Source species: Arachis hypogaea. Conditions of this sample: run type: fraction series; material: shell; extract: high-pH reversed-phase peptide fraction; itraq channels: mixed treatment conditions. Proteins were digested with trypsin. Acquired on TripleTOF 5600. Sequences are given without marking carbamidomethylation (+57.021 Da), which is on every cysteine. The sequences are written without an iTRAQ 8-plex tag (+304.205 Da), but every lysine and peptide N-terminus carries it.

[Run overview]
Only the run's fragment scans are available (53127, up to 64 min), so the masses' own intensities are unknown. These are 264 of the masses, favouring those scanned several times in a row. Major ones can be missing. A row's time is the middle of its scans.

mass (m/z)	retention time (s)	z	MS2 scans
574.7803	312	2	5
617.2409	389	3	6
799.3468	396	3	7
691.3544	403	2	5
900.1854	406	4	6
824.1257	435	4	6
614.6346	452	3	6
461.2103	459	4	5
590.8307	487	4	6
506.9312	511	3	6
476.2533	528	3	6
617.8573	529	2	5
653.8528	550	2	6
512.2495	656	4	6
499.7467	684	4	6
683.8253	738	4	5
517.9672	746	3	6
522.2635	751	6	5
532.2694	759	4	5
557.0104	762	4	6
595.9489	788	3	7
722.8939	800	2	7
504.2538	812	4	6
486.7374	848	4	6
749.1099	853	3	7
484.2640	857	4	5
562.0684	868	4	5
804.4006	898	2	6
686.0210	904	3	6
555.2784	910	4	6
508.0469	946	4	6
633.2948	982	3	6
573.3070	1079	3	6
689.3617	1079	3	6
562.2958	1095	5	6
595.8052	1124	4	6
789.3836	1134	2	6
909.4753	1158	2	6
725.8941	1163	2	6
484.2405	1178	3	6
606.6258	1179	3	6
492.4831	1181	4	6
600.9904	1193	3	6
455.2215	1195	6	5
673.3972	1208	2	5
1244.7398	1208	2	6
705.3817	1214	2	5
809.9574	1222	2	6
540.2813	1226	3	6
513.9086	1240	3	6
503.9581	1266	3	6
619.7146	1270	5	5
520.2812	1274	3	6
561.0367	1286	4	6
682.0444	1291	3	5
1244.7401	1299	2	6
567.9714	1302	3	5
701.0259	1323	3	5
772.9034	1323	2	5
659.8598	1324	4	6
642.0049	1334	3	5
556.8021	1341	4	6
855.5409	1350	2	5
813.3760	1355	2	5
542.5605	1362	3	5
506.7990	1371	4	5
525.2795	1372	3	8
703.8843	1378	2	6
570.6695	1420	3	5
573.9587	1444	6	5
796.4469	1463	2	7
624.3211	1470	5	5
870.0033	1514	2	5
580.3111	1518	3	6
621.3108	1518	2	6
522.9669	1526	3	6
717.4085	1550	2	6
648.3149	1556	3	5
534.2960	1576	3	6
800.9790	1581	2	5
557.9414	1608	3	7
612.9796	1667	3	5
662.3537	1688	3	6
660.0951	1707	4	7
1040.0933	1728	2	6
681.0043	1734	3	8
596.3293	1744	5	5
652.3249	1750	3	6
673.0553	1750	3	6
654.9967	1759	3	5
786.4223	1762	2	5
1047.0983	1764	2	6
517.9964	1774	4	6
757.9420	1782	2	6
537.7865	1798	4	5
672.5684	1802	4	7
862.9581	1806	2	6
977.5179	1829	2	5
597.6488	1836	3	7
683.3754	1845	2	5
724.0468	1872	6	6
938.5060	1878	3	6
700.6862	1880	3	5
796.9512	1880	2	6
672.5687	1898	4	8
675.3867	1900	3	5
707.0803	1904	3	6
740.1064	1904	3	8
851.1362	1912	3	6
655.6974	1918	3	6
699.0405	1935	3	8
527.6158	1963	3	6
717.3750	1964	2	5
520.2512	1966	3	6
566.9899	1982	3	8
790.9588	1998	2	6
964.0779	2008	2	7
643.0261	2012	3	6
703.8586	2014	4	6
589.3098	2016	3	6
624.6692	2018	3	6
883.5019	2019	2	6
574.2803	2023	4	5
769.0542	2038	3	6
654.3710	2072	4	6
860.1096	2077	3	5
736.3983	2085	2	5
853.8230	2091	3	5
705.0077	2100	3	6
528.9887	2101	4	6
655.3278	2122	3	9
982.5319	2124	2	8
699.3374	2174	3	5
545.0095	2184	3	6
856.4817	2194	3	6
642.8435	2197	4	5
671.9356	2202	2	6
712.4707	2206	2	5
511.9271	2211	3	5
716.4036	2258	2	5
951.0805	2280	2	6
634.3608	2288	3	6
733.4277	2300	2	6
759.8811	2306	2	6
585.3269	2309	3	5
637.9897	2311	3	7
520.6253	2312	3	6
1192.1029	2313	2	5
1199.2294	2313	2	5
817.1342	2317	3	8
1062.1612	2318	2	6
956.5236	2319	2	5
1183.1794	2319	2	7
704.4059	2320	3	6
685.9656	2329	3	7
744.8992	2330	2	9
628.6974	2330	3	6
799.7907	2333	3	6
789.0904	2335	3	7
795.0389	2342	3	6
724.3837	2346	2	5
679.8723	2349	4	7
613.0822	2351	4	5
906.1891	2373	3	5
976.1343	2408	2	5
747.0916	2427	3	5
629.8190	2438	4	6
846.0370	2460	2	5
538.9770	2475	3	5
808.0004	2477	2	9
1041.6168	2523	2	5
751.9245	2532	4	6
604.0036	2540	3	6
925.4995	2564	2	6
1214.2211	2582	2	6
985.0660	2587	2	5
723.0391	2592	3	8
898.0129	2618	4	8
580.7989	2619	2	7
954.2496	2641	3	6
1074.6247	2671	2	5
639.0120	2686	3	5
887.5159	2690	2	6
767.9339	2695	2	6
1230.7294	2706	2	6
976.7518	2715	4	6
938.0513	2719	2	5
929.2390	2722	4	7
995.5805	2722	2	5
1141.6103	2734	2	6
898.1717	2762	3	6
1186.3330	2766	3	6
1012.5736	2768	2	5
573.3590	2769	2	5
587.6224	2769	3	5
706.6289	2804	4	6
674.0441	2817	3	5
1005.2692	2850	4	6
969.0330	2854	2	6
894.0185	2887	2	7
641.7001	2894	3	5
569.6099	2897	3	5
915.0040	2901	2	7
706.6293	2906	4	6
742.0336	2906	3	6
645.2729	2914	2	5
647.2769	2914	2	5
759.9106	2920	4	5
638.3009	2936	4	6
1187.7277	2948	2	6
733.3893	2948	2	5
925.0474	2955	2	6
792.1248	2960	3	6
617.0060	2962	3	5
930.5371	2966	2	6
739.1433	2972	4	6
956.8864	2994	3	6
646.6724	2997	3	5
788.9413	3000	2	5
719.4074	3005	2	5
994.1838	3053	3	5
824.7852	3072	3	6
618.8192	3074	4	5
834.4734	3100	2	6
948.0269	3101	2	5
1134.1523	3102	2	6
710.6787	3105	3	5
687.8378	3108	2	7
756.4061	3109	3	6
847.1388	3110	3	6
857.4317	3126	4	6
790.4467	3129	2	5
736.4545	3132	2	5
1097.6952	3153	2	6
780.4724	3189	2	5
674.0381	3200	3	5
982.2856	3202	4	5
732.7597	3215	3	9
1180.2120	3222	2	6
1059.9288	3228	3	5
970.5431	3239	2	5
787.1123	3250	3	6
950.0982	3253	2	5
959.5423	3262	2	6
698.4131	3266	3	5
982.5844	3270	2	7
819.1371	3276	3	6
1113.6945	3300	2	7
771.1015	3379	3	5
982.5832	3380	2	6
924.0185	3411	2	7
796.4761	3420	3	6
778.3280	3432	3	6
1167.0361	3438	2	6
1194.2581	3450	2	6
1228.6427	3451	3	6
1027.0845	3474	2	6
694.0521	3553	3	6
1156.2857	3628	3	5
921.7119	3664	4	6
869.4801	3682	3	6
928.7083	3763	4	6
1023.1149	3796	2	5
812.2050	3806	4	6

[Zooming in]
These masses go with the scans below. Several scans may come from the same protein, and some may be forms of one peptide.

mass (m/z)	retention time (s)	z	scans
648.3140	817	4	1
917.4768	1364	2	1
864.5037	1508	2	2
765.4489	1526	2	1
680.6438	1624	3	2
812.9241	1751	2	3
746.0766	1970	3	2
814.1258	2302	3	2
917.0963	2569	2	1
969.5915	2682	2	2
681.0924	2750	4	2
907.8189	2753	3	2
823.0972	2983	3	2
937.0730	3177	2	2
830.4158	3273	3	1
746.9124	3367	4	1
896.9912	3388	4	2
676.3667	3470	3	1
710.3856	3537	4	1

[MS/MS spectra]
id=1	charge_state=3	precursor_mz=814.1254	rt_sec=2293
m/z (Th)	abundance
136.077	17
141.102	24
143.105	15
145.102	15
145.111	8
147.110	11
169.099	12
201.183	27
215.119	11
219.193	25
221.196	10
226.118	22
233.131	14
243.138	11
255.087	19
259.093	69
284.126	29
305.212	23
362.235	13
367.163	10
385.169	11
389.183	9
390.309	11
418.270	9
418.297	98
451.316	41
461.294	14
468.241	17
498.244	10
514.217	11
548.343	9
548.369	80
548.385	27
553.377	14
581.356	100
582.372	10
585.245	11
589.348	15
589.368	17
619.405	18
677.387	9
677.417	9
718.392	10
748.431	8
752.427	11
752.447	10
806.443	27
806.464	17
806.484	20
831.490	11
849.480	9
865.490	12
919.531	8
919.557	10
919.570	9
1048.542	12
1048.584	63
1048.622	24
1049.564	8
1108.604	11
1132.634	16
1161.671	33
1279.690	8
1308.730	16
Potential peptides:
1. IYPQLEIFPADTEAPK (99%)
Identified fragments: imm(Y) at 136.077; internal PQ at 226.118; cleaved tag at 305.212; internal PADT at 385.169; a1 at 390.309; b1 at 418.297; y1 at 451.316; internal PQLE at 468.241; y2 at 548.369; b2 at 581.356; internal PADTEA at 585.245; y3 at 619.405; b4 at 806.464; y5-H2O at 831.490; y5 at 849.480; b5 at 919.557; b6 at 1048.584; y8 at 1132.634; b7 at 1161.671; y9 at 1279.690; b8 at 1308.730

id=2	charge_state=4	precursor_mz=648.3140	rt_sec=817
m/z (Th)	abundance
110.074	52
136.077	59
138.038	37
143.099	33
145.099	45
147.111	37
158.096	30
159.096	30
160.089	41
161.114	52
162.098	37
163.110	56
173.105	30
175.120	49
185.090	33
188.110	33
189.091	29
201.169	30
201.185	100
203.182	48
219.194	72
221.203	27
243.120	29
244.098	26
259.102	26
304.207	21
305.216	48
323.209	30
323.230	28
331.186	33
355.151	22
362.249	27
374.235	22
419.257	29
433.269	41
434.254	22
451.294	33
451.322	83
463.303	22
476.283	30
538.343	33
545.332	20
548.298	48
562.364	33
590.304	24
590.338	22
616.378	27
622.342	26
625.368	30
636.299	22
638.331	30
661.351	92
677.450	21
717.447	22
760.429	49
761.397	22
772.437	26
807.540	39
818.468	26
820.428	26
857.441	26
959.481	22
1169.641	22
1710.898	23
Potential peptides:
1. GNNAVEAEATASQDATMSSK (75%)
Identified fragments: cleaved tag at 305.216; y1 at 451.322; b2 at 476.283; y2 at 538.343; b4 at 661.351; b5 at 760.429

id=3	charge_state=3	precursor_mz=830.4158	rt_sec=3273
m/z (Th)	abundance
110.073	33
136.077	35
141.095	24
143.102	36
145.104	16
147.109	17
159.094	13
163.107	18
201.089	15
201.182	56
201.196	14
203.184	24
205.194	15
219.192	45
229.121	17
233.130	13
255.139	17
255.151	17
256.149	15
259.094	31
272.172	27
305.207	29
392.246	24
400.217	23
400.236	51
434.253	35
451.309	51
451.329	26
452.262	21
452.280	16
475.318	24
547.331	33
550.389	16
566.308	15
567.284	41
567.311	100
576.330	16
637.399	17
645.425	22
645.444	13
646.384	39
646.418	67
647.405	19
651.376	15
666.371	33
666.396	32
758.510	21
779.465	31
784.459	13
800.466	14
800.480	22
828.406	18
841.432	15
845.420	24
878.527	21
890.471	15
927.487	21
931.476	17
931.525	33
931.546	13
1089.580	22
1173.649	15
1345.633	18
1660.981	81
Potential peptides:
1. GLIGIYHDWCEAFSTYPR (90%)
Identified fragments: imm(H) at 110.073; imm(Y) at 136.077; imm(W) at 159.094; y2 at 272.172; b2 at 475.318; b4 at 645.425; b5 at 758.510; y7 at 841.432; b8 at 1173.649

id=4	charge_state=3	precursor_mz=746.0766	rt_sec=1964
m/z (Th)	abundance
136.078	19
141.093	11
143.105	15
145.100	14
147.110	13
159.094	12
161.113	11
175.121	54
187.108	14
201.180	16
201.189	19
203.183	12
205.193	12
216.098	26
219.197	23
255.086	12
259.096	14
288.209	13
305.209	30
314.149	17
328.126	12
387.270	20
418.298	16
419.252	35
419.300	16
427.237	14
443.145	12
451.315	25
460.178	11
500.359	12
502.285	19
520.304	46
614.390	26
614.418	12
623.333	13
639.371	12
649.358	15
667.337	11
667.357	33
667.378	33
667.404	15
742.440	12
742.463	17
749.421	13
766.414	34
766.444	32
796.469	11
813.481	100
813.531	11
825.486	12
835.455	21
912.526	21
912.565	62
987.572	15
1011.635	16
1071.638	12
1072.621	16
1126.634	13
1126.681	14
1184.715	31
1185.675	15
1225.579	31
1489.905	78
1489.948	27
Potential peptides:
1. NTFVSQEDVVAQNIVIR (99%)
Identified fragments: y1 at 175.121; internal VS at 187.108; internal SQ at 216.098; y2 at 288.209; internal AQN at 314.149; y3 at 387.270; b1 at 419.252; y4 at 500.359; b2-H2O at 502.285; b2 at 520.304; y5 at 614.390; a3 at 639.371; b3-H2O at 649.358; b3 at 667.378; y6 at 742.463; b4-NH3 at 749.421; b4 at 766.444; y7-NH3 at 796.469; y7 at 813.481; b5-H2O at 835.455; y8 at 912.565; y9 at 1011.635; b8 at 1225.579

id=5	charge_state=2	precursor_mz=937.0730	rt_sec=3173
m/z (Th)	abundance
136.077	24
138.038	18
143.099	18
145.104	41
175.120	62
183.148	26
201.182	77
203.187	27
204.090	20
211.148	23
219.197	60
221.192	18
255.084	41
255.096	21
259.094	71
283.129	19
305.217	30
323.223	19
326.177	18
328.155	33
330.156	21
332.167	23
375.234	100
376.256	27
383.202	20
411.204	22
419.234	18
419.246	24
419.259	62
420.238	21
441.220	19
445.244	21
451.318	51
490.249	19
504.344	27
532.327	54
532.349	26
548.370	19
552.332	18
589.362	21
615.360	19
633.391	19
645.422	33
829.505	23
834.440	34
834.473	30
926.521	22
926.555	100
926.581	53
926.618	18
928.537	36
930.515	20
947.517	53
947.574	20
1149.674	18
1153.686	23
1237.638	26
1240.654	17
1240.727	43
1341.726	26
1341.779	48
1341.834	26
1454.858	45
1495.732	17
Potential peptides:
1. NLTSNIPLILDSLR (99%)
Identified fragments: y1 at 175.120; y3 at 375.234; b1 at 419.259; a2 at 504.344; b2 at 532.349; b3 at 633.391; y7 at 829.505; b5 at 834.473; y8 at 926.555; prec-NH3^2+ at 928.537; b6-NH3 at 930.515; y10 at 1153.686; y11 at 1240.727; y12 at 1341.779; y13 at 1454.858

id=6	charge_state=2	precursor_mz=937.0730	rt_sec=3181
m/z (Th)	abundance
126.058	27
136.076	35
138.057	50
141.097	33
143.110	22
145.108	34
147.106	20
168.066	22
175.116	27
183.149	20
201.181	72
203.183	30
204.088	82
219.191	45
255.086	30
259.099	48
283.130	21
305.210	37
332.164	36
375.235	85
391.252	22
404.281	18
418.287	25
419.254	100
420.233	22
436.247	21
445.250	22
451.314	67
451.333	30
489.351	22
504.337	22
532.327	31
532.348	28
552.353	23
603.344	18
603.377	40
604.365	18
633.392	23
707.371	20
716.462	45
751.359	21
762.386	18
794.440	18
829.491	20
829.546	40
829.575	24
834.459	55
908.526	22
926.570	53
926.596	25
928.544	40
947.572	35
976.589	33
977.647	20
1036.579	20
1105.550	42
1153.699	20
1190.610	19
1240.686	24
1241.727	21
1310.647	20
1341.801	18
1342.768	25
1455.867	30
The same precursor as scan 5 and at about the same time. The peaks in common include that scan's b1, b2, b3, b5, y1, y3, y8 and y10.
Potential peptides:
1. NLTSNIPLILDSLR (99%)
Identified fragments: y1 at 175.116; cleaved tag at 305.210; y3 at 375.235; b1 at 419.254; a2 at 504.337; b2 at 532.348; y5 at 603.344; b3 at 633.392; b5 at 834.459; y8 at 926.570; prec-NH3^2+ at 928.544; y10 at 1153.699

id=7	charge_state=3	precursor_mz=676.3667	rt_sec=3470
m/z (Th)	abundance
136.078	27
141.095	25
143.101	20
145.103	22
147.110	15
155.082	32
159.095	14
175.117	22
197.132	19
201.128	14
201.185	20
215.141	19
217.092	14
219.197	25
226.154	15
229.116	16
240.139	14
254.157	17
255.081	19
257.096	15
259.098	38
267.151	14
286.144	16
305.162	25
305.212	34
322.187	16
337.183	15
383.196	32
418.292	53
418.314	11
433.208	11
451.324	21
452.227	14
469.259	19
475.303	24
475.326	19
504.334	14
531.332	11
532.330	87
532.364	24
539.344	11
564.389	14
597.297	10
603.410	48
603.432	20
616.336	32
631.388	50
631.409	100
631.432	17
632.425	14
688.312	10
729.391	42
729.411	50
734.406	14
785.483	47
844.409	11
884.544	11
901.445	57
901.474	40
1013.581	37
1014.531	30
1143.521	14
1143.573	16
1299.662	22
Potential peptides:
1. IGGVPGVEIGDIFFFR (99%)
Identified fragments: internal PG at 155.082; y1 at 175.117; internal VE at 229.116; y2-NH3 at 305.162; cleaved tag at 305.212; y2 at 322.187; b1 at 418.292; y3-NH3 at 452.227; y3 at 469.259; b2 at 475.326; a3 at 504.334; b3 at 532.330; a4 at 603.410; y4 at 616.336; b4 at 631.409; y5 at 729.411; b6 at 785.483; b7 at 884.544; y7 at 901.445; b8 at 1013.581; y8 at 1014.531; y9 at 1143.573; y11 at 1299.662

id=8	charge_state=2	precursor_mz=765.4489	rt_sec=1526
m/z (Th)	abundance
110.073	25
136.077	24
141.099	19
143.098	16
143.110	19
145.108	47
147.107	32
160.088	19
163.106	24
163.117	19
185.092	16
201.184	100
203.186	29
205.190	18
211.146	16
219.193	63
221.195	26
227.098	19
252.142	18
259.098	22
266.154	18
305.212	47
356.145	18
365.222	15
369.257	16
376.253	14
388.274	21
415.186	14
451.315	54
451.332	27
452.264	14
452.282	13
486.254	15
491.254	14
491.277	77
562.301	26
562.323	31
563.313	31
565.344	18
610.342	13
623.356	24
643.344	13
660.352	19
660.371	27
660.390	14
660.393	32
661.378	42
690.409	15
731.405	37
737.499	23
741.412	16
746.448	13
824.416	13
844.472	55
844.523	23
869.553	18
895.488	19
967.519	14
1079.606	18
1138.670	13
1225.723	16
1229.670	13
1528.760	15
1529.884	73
Potential peptides:
1. ADAVYAALK (99%)
Identified fragments: imm(Y) at 136.077; cleaved tag at 305.212; b1 at 376.253; y1 at 451.315; b2 at 491.277; b3 at 562.323; b4 at 661.378; y5 at 869.553; b6 at 895.488; b8 at 1079.606

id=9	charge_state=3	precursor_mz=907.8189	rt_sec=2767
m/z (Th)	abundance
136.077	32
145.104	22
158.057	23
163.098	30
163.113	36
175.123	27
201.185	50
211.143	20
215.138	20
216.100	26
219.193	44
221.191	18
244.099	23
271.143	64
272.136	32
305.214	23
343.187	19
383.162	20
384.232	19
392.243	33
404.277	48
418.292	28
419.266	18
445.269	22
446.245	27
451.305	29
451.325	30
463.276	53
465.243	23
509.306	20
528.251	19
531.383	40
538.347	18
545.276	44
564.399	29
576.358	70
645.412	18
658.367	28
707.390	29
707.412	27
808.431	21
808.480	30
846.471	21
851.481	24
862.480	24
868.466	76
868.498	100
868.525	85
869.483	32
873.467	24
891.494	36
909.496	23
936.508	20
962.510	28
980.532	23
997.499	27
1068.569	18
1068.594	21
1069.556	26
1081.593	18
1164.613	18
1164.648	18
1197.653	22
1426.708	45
Potential peptides:
1. SAIMTTATTLDNEAEPLLNAANR (99%)
Identified fragments: y2-NH3 at 272.136; b1 at 392.243; b2-H2O at 445.269; b2 at 463.276; internal PLLNA at 509.306; y5-NH3 at 528.251; y5 at 545.276; b3 at 576.358; y6 at 658.367; b4 at 707.412; y8-NH3 at 851.481; y8 at 868.498; b6-H2O at 891.494; b6 at 909.496; b7-H2O at 962.510; b7 at 980.532; y10 at 1068.569; b8 at 1081.593; b9-H2O at 1164.613; y13 at 1426.708

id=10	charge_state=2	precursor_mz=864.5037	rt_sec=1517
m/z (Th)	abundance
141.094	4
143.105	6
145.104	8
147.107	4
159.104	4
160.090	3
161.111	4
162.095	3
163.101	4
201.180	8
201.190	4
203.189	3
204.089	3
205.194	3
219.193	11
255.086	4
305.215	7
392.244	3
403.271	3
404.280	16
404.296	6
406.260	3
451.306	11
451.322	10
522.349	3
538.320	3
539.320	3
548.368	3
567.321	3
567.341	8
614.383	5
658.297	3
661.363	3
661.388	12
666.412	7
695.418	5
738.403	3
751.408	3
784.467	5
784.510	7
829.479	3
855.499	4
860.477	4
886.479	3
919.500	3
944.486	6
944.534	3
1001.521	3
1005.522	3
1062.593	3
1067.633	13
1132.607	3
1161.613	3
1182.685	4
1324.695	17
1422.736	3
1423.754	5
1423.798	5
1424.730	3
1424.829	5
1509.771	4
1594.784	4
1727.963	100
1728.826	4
Potential peptides:
1. VYVYDGLYK (99%)
Identified fragments: cleaved tag at 305.215; b1 at 404.280; y1 at 451.322; b2 at 567.341; y2 at 614.383; b3 at 666.412; b4 at 829.479; prec-H2O^2+ at 855.499; b5 at 944.486; b6 at 1001.521; y6 at 1062.593; y8 at 1324.695

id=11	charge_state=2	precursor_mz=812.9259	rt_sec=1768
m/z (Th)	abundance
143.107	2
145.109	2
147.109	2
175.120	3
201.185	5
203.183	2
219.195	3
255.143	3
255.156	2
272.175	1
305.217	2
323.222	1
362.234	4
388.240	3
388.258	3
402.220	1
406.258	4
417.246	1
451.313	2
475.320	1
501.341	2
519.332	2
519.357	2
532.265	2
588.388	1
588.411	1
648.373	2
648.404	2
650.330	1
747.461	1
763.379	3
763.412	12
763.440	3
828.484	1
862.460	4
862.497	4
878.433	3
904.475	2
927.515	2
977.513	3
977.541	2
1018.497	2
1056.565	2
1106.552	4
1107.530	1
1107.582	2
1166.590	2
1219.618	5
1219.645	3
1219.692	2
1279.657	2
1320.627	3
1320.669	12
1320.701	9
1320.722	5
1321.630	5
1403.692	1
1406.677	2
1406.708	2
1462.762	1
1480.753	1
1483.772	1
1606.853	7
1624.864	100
Potential peptides:
1. TIEVDLGSSFPR (99%)
Identified fragments: y1 at 175.120; y2-NH3 at 255.143; y2 at 272.175; cleaved tag at 305.217; y3-NH3 at 402.220; b1 at 406.258; b2-H2O at 501.341; b2 at 519.357; b3 at 648.404; y6 at 650.330; b4 at 747.461; y7 at 763.412; b5 at 862.497; y8 at 878.433; y9 at 977.513; y10 at 1106.552; y11 at 1219.645

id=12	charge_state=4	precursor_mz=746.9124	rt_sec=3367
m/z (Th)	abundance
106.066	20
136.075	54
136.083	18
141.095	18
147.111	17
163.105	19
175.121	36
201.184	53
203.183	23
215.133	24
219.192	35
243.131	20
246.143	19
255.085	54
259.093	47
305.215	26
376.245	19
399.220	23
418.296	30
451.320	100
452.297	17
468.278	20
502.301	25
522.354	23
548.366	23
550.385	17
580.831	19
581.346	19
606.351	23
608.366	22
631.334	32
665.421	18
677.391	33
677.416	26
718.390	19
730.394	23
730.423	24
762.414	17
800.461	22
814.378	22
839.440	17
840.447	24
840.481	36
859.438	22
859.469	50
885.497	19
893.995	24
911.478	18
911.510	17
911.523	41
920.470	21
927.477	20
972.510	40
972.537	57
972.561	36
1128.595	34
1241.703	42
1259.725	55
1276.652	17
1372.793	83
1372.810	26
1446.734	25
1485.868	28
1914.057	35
Potential peptides:
1. AIREELGSVIIGGGEAGVIEVEDIVR (99%)
Identified fragments: y1 at 175.121; cleaved tag at 305.215; b1 at 376.245; y4 at 502.301; b8^2+ at 580.831; y5 at 631.334; y6 at 730.423; b13^2+ at 800.461; y7 at 859.438; b5-H2O at 885.497; y8 at 972.537; b9-H2O at 1241.703; b9 at 1259.725; b10 at 1372.810; b11 at 1485.868; b17 at 1914.057

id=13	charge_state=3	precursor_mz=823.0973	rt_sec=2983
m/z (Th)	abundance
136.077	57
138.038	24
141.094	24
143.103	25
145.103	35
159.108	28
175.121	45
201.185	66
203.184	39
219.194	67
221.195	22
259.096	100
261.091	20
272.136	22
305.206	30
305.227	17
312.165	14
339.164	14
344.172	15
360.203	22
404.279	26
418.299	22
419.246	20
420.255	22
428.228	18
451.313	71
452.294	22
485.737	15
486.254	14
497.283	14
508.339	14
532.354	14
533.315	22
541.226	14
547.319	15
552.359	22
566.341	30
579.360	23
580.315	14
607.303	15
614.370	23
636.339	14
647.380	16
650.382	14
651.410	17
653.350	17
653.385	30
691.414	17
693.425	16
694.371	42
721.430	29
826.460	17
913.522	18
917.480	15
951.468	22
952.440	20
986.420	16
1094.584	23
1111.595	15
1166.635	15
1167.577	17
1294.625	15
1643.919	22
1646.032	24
Potential peptides:
1. FQNITADEAMEFLSDK (90%)
Identified fragments: y1 at 451.313; y2 at 566.341; y3-NH3 at 636.339; y3 at 653.385; b3 at 694.371; y5 at 913.522; b7 at 1094.584; b9 at 1294.625

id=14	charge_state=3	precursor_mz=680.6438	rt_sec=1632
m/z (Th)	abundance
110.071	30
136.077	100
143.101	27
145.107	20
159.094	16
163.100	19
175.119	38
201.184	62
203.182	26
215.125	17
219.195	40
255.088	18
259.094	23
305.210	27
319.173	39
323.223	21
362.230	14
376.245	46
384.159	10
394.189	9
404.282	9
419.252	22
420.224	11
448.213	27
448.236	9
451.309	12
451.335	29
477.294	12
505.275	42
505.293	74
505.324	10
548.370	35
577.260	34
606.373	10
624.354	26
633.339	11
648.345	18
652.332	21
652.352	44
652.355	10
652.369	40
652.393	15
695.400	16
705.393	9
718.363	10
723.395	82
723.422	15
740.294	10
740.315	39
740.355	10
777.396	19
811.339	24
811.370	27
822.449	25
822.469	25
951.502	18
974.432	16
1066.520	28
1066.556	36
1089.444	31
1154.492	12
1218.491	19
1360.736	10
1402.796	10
Potential peptides:
1. AEFAVEDYAYEEGSR (99%)
Identified fragments: imm(Y) at 136.077; y1 at 175.119; internal EE at 259.094; cleaved tag at 305.210; y3 at 319.173; b1 at 376.245; y4 at 448.213; a2 at 477.294; b2 at 505.293; y5 at 577.260; a3 at 624.354; b3 at 652.355; a4 at 695.400; b4-H2O at 705.393; b4 at 723.395; y6 at 740.315; y7 at 811.370; b5 at 822.469; b6 at 951.502; y8 at 974.432; b7 at 1066.520; y9 at 1089.444; y10 at 1218.491

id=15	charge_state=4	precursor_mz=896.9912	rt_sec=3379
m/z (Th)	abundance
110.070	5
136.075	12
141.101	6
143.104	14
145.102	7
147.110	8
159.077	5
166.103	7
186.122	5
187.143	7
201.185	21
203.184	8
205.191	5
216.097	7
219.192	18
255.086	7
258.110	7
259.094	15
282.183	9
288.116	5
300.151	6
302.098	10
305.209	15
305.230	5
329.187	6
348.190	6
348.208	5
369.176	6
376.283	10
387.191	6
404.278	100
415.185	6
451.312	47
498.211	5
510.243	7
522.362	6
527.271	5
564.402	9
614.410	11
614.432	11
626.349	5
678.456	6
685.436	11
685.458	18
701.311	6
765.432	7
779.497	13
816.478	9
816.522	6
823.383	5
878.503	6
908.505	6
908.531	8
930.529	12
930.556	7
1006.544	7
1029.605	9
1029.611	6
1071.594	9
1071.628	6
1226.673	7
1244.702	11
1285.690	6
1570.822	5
Potential peptides:
1. VPIAMNVNTIDDALSAEVAADVYETNIK (90%)
Identified fragments: imm(Y) at 136.075; internal SA at 159.077; internal NT at 216.097; internal AAD at 258.110; internal SAE at 288.116; internal DDA at 302.098; a1 at 376.283; b1 at 404.278; y1 at 451.312; y2 at 564.402; b3 at 614.410; y3 at 678.456; b4 at 685.458; y4 at 779.497; y5 at 908.531; b6 at 930.529; b7 at 1029.605; y6 at 1071.594; b9-H2O at 1226.673; b9 at 1244.702; y8 at 1285.690; b12-NH3 at 1570.822

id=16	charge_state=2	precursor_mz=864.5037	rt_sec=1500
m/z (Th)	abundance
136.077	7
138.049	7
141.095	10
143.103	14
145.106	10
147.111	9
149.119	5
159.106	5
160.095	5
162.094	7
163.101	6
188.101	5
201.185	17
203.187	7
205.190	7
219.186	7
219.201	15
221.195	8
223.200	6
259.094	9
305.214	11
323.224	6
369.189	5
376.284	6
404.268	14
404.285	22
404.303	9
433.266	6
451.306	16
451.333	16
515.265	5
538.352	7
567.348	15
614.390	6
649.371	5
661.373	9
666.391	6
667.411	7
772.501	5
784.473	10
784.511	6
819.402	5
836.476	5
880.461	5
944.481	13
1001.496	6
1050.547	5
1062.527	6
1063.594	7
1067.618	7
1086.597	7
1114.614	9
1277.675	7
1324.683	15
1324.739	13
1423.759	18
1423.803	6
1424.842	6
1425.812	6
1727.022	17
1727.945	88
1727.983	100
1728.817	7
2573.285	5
Same precursor as scan 10 and at about the same time. The peaks in common include that scan's b1, b2, y2 and y8.
Potential peptides:
1. VYVYDGLYK (90%)
Identified fragments: imm(Y) at 136.077; cleaved tag at 305.214; a1 at 376.284; b1 at 404.285; b2 at 567.348; y2 at 614.390; y4 at 784.473; b7 at 1114.614; b8 at 1277.675; y8 at 1324.683; prec at 1727.983

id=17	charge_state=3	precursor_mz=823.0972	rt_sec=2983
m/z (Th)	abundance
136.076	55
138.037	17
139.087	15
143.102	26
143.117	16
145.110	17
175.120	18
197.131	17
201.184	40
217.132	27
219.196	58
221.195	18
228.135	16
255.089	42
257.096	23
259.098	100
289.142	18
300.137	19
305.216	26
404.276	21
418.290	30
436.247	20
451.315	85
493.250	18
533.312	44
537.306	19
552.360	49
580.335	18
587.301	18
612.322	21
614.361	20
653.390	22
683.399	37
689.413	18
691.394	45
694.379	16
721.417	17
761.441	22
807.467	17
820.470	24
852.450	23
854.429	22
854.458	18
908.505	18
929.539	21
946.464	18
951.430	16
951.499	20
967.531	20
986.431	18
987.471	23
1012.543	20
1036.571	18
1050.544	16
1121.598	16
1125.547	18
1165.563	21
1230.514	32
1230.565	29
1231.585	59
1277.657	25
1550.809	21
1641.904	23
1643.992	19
The same precursor as scan 13 and at about the same time. Shared peaks include that scan's b3, y1 and y3.
Potential peptides:
1. FQNITADEAMEFLSDK (90%)
Identified fragments: y1 at 451.315; b2 at 580.335; y7^2+ at 587.301; y3 at 653.390; b3 at 694.379; b4 at 807.467; b5 at 908.505
Further peaks fit a co-eluting peptide: MTLADDVNLEEFVMTK (3+, m/z 822.10): y2 at 552.360; y3 at 683.399; b4 at 721.417; y5 at 929.539; b7 at 1050.544; b9 at 1277.657

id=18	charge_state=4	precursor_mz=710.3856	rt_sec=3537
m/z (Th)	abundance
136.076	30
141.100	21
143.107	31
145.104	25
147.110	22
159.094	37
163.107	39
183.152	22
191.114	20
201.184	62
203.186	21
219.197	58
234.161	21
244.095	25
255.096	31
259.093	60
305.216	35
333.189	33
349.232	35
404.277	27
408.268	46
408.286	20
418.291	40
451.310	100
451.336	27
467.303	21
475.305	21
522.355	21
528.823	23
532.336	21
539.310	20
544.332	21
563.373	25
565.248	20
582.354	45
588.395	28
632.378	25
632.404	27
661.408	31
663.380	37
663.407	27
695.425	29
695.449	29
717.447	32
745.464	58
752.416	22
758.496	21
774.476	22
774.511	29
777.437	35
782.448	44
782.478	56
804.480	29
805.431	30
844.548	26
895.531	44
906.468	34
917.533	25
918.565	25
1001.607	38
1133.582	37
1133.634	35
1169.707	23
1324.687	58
Potential peptides:
1. VVELVDPLMEEAVNSDVLMK (90%)
Identified fragments: b1 at 404.277; y1 at 451.310; y2 at 582.354; b3 at 632.404; y3 at 695.449; b4 at 745.464; b5 at 844.548; b8 at 1169.707

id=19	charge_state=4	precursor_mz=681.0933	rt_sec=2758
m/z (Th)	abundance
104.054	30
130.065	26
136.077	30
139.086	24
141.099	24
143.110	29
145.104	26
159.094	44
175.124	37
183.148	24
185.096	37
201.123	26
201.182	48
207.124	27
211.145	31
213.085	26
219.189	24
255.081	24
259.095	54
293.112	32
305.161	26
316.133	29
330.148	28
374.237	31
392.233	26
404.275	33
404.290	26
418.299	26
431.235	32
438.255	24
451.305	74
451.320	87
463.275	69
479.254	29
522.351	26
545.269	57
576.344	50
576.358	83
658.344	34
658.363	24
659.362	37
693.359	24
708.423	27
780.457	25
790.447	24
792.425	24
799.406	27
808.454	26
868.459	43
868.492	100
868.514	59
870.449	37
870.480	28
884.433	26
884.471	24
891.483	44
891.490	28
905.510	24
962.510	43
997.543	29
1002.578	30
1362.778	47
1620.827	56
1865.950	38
The same neutral mass as scan 9, in a different charge state and at about the same time. Recurring here: scan 9's b2, b3, y5, y6 and y8.
Potential peptides:
1. SAIMTTATTLDNEAEPLLNAANR (90%)
Identified fragments: imm(M) at 104.054; y4 at 431.235; b2 at 463.275; y5 at 545.269; b3 at 576.358; y6 at 658.363; a5 at 780.457; b5-H2O at 790.447; b5 at 808.454; y8 at 868.492; b6-H2O at 891.490; b7-H2O at 962.510; y9 at 997.543

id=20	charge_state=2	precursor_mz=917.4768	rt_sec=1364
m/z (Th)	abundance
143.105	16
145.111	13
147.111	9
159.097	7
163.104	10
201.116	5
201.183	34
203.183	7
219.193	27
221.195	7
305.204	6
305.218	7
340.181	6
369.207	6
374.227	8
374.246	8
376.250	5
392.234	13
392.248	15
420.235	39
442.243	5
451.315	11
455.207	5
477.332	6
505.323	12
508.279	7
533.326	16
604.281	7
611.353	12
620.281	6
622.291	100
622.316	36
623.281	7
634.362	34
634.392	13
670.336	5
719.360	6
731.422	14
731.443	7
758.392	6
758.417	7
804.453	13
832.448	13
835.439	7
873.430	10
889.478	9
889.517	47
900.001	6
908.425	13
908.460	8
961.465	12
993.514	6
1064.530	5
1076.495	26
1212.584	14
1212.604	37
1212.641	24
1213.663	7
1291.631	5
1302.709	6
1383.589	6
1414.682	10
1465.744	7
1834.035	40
Potential peptides:
1. DSDPLEDFCK (99%)
Identified fragments: a1 at 392.248; b1 at 420.235; y1 at 451.315; internal DPLE at 455.207; b3-H2O at 604.281; y2 at 611.353; b3 at 622.291; b4 at 719.360; y3 at 758.417; b5 at 832.448; y4 at 873.430; prec-H2O^2+ at 908.460; b6 at 961.465; b7 at 1076.495; y7 at 1212.641; b9 at 1383.589; y9 at 1414.682

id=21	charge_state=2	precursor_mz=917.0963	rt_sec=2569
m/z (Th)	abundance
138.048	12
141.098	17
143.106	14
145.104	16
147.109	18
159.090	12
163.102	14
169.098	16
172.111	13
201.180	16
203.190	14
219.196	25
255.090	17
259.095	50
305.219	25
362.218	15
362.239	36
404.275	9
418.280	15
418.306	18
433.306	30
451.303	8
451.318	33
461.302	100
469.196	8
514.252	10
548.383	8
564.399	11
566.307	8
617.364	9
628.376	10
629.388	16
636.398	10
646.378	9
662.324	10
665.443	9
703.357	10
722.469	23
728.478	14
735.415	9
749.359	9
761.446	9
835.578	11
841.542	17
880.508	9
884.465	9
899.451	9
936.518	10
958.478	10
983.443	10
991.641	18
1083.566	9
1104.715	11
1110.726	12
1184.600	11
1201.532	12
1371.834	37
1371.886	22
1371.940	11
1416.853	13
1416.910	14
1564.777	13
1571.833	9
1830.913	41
Potential peptides:
1. GVPAVIGVLGTIK isolated at M+1 (99%)
Identified fragments: b1 at 362.239; a2 at 433.306; y1 at 451.318; b2 at 461.302; y2 at 564.399; b4 at 629.388; y3 at 665.443; y4 at 722.469; b6 at 841.542; y7 at 991.641; y8 at 1104.715; b9 at 1110.726; y11 at 1371.886

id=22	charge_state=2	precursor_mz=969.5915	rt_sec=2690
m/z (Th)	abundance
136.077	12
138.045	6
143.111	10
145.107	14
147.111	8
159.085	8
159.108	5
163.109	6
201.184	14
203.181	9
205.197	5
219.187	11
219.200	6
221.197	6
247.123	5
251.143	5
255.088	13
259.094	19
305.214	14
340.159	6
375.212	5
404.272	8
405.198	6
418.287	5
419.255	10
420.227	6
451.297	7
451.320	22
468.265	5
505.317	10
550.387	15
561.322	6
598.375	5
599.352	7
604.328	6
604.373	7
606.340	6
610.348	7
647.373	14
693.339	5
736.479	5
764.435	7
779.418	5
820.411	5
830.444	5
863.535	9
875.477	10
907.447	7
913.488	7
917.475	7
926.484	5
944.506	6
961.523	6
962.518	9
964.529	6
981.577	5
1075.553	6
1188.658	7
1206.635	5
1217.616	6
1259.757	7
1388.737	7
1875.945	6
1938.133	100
Potential peptides:
1. NLDLDSIIAEVK (99%)
Identified fragments: cleaved tag at 305.214; b1 at 419.255; y1 at 451.320; y2 at 550.387; b3 at 647.373; y5 at 863.535; b5 at 875.477; b6-H2O at 944.506; b6 at 962.518; b8 at 1188.658; b10 at 1388.737; prec at 1938.133

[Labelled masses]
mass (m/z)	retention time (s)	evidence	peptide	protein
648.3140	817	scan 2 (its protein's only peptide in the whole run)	GNNAVEAEATASQDATMSSK (uncertain)	RRM domain-containing protein (A0A445APD4), if the peptide is right (rests on one peptide)
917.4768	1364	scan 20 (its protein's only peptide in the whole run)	DSDPLEDFCK	CP12 domain-containing protein (A0A445CMN8) (rests on one peptide)
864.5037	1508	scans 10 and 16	VYVYDGLYK	Histone-lysine N-methyltransferase (A0A444YQF6)
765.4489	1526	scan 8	ADAVYAALK	Glucosamine/galactosamine-6-phosphate isomerase domain-containing protein (A0A445CB67)
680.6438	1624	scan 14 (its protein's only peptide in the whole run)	AEFAVEDYAYEEGSR	DEAD-box ATP-dependent RNA helicase (A0A444YEL8) (rests on one peptide)
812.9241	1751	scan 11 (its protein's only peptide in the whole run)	TIEVDLGSSFPR	red chlorophyll catabolite reductase (A0A444YFJ2) (rests on one peptide)
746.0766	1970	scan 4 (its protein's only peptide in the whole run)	NTFVSQEDVVAQNIVIR	PFK (rests on one peptide)
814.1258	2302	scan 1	IYPQLEIFPADTEAPK	Histone-lysine N-methyltransferase (A0A444YQF6)
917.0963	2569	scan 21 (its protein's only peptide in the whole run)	GVPAVIGVLGTIK isolated at M+1	Methyltransferase (A0A444ZUP3) (rests on one peptide)
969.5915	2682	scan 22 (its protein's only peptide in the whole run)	NLDLDSIIAEVK	KRT2 of Homo sapiens (or a close relative), a contaminant (rests on one peptide)
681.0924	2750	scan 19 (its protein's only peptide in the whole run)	SAIMTTATTLDNEAEPLLNAANR	Subtilisin-like protease SBT5.3 (A0A445DKS8) (rests on one peptide)
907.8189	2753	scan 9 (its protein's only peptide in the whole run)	SAIMTTATTLDNEAEPLLNAANR	Subtilisin-like protease SBT5.3 (A0A445DKS8) (rests on one peptide)
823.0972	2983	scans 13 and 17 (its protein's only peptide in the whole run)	FQNITADEAMEFLSDK	Transcription elongation factor spt6 (A0A444YQ51) (rests on one peptide)
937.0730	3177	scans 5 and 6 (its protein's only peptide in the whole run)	NLTSNIPLILDSLR	HTH La-type RNA-binding domain-containing protein (A0A445CJR7) (rests on one peptide)
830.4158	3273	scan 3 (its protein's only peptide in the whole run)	GLIGIYHDWCEAFSTYPR	Methyltransferase (A0A444ZUP3) (rests on one peptide)
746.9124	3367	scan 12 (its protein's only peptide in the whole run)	AIREELGSVIIGGGEAGVIEVEDIVR	Nudix hydrolase domain-containing protein (A0A445B665) (rests on one peptide)
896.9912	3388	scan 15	VPIAMNVNTIDDALSAEVAADVYETNIK	Glucosamine/galactosamine-6-phosphate isomerase domain-containing protein (A0A445CB67)
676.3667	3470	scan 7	IGGVPGVEIGDIFFFR	Histone-lysine N-methyltransferase (A0A444YQF6)
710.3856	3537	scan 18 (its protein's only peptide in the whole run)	VVELVDPLMEEAVNSDVLMK	non-specific serine/threonine protein kinase (A0A445EMJ8) (rests on one peptide)

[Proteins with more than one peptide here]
- Scans 1, 7, 10 and 16: 3 peptides of Histone-lysine N-methyltransferase (Ahy_B06g083715, A0A444YQF6). These scans cover residues 250-265, 367-375 and 593-608 of its 697 residues.
- Scans 3 and 21: 2 peptides of Methyltransferase (Ahy_B03g062566, A0A444ZUP3). These scans cover residues 250-262 and 500-517 of its 610 residues.
- Scans 8 and 15: 2 peptides of Glucosamine/galactosamine-6-phosphate isomerase domain-containing protein (Ahy_A07g034189, A0A445CB67). These scans cover residues 267-294 and 379-387 of its 420 residues.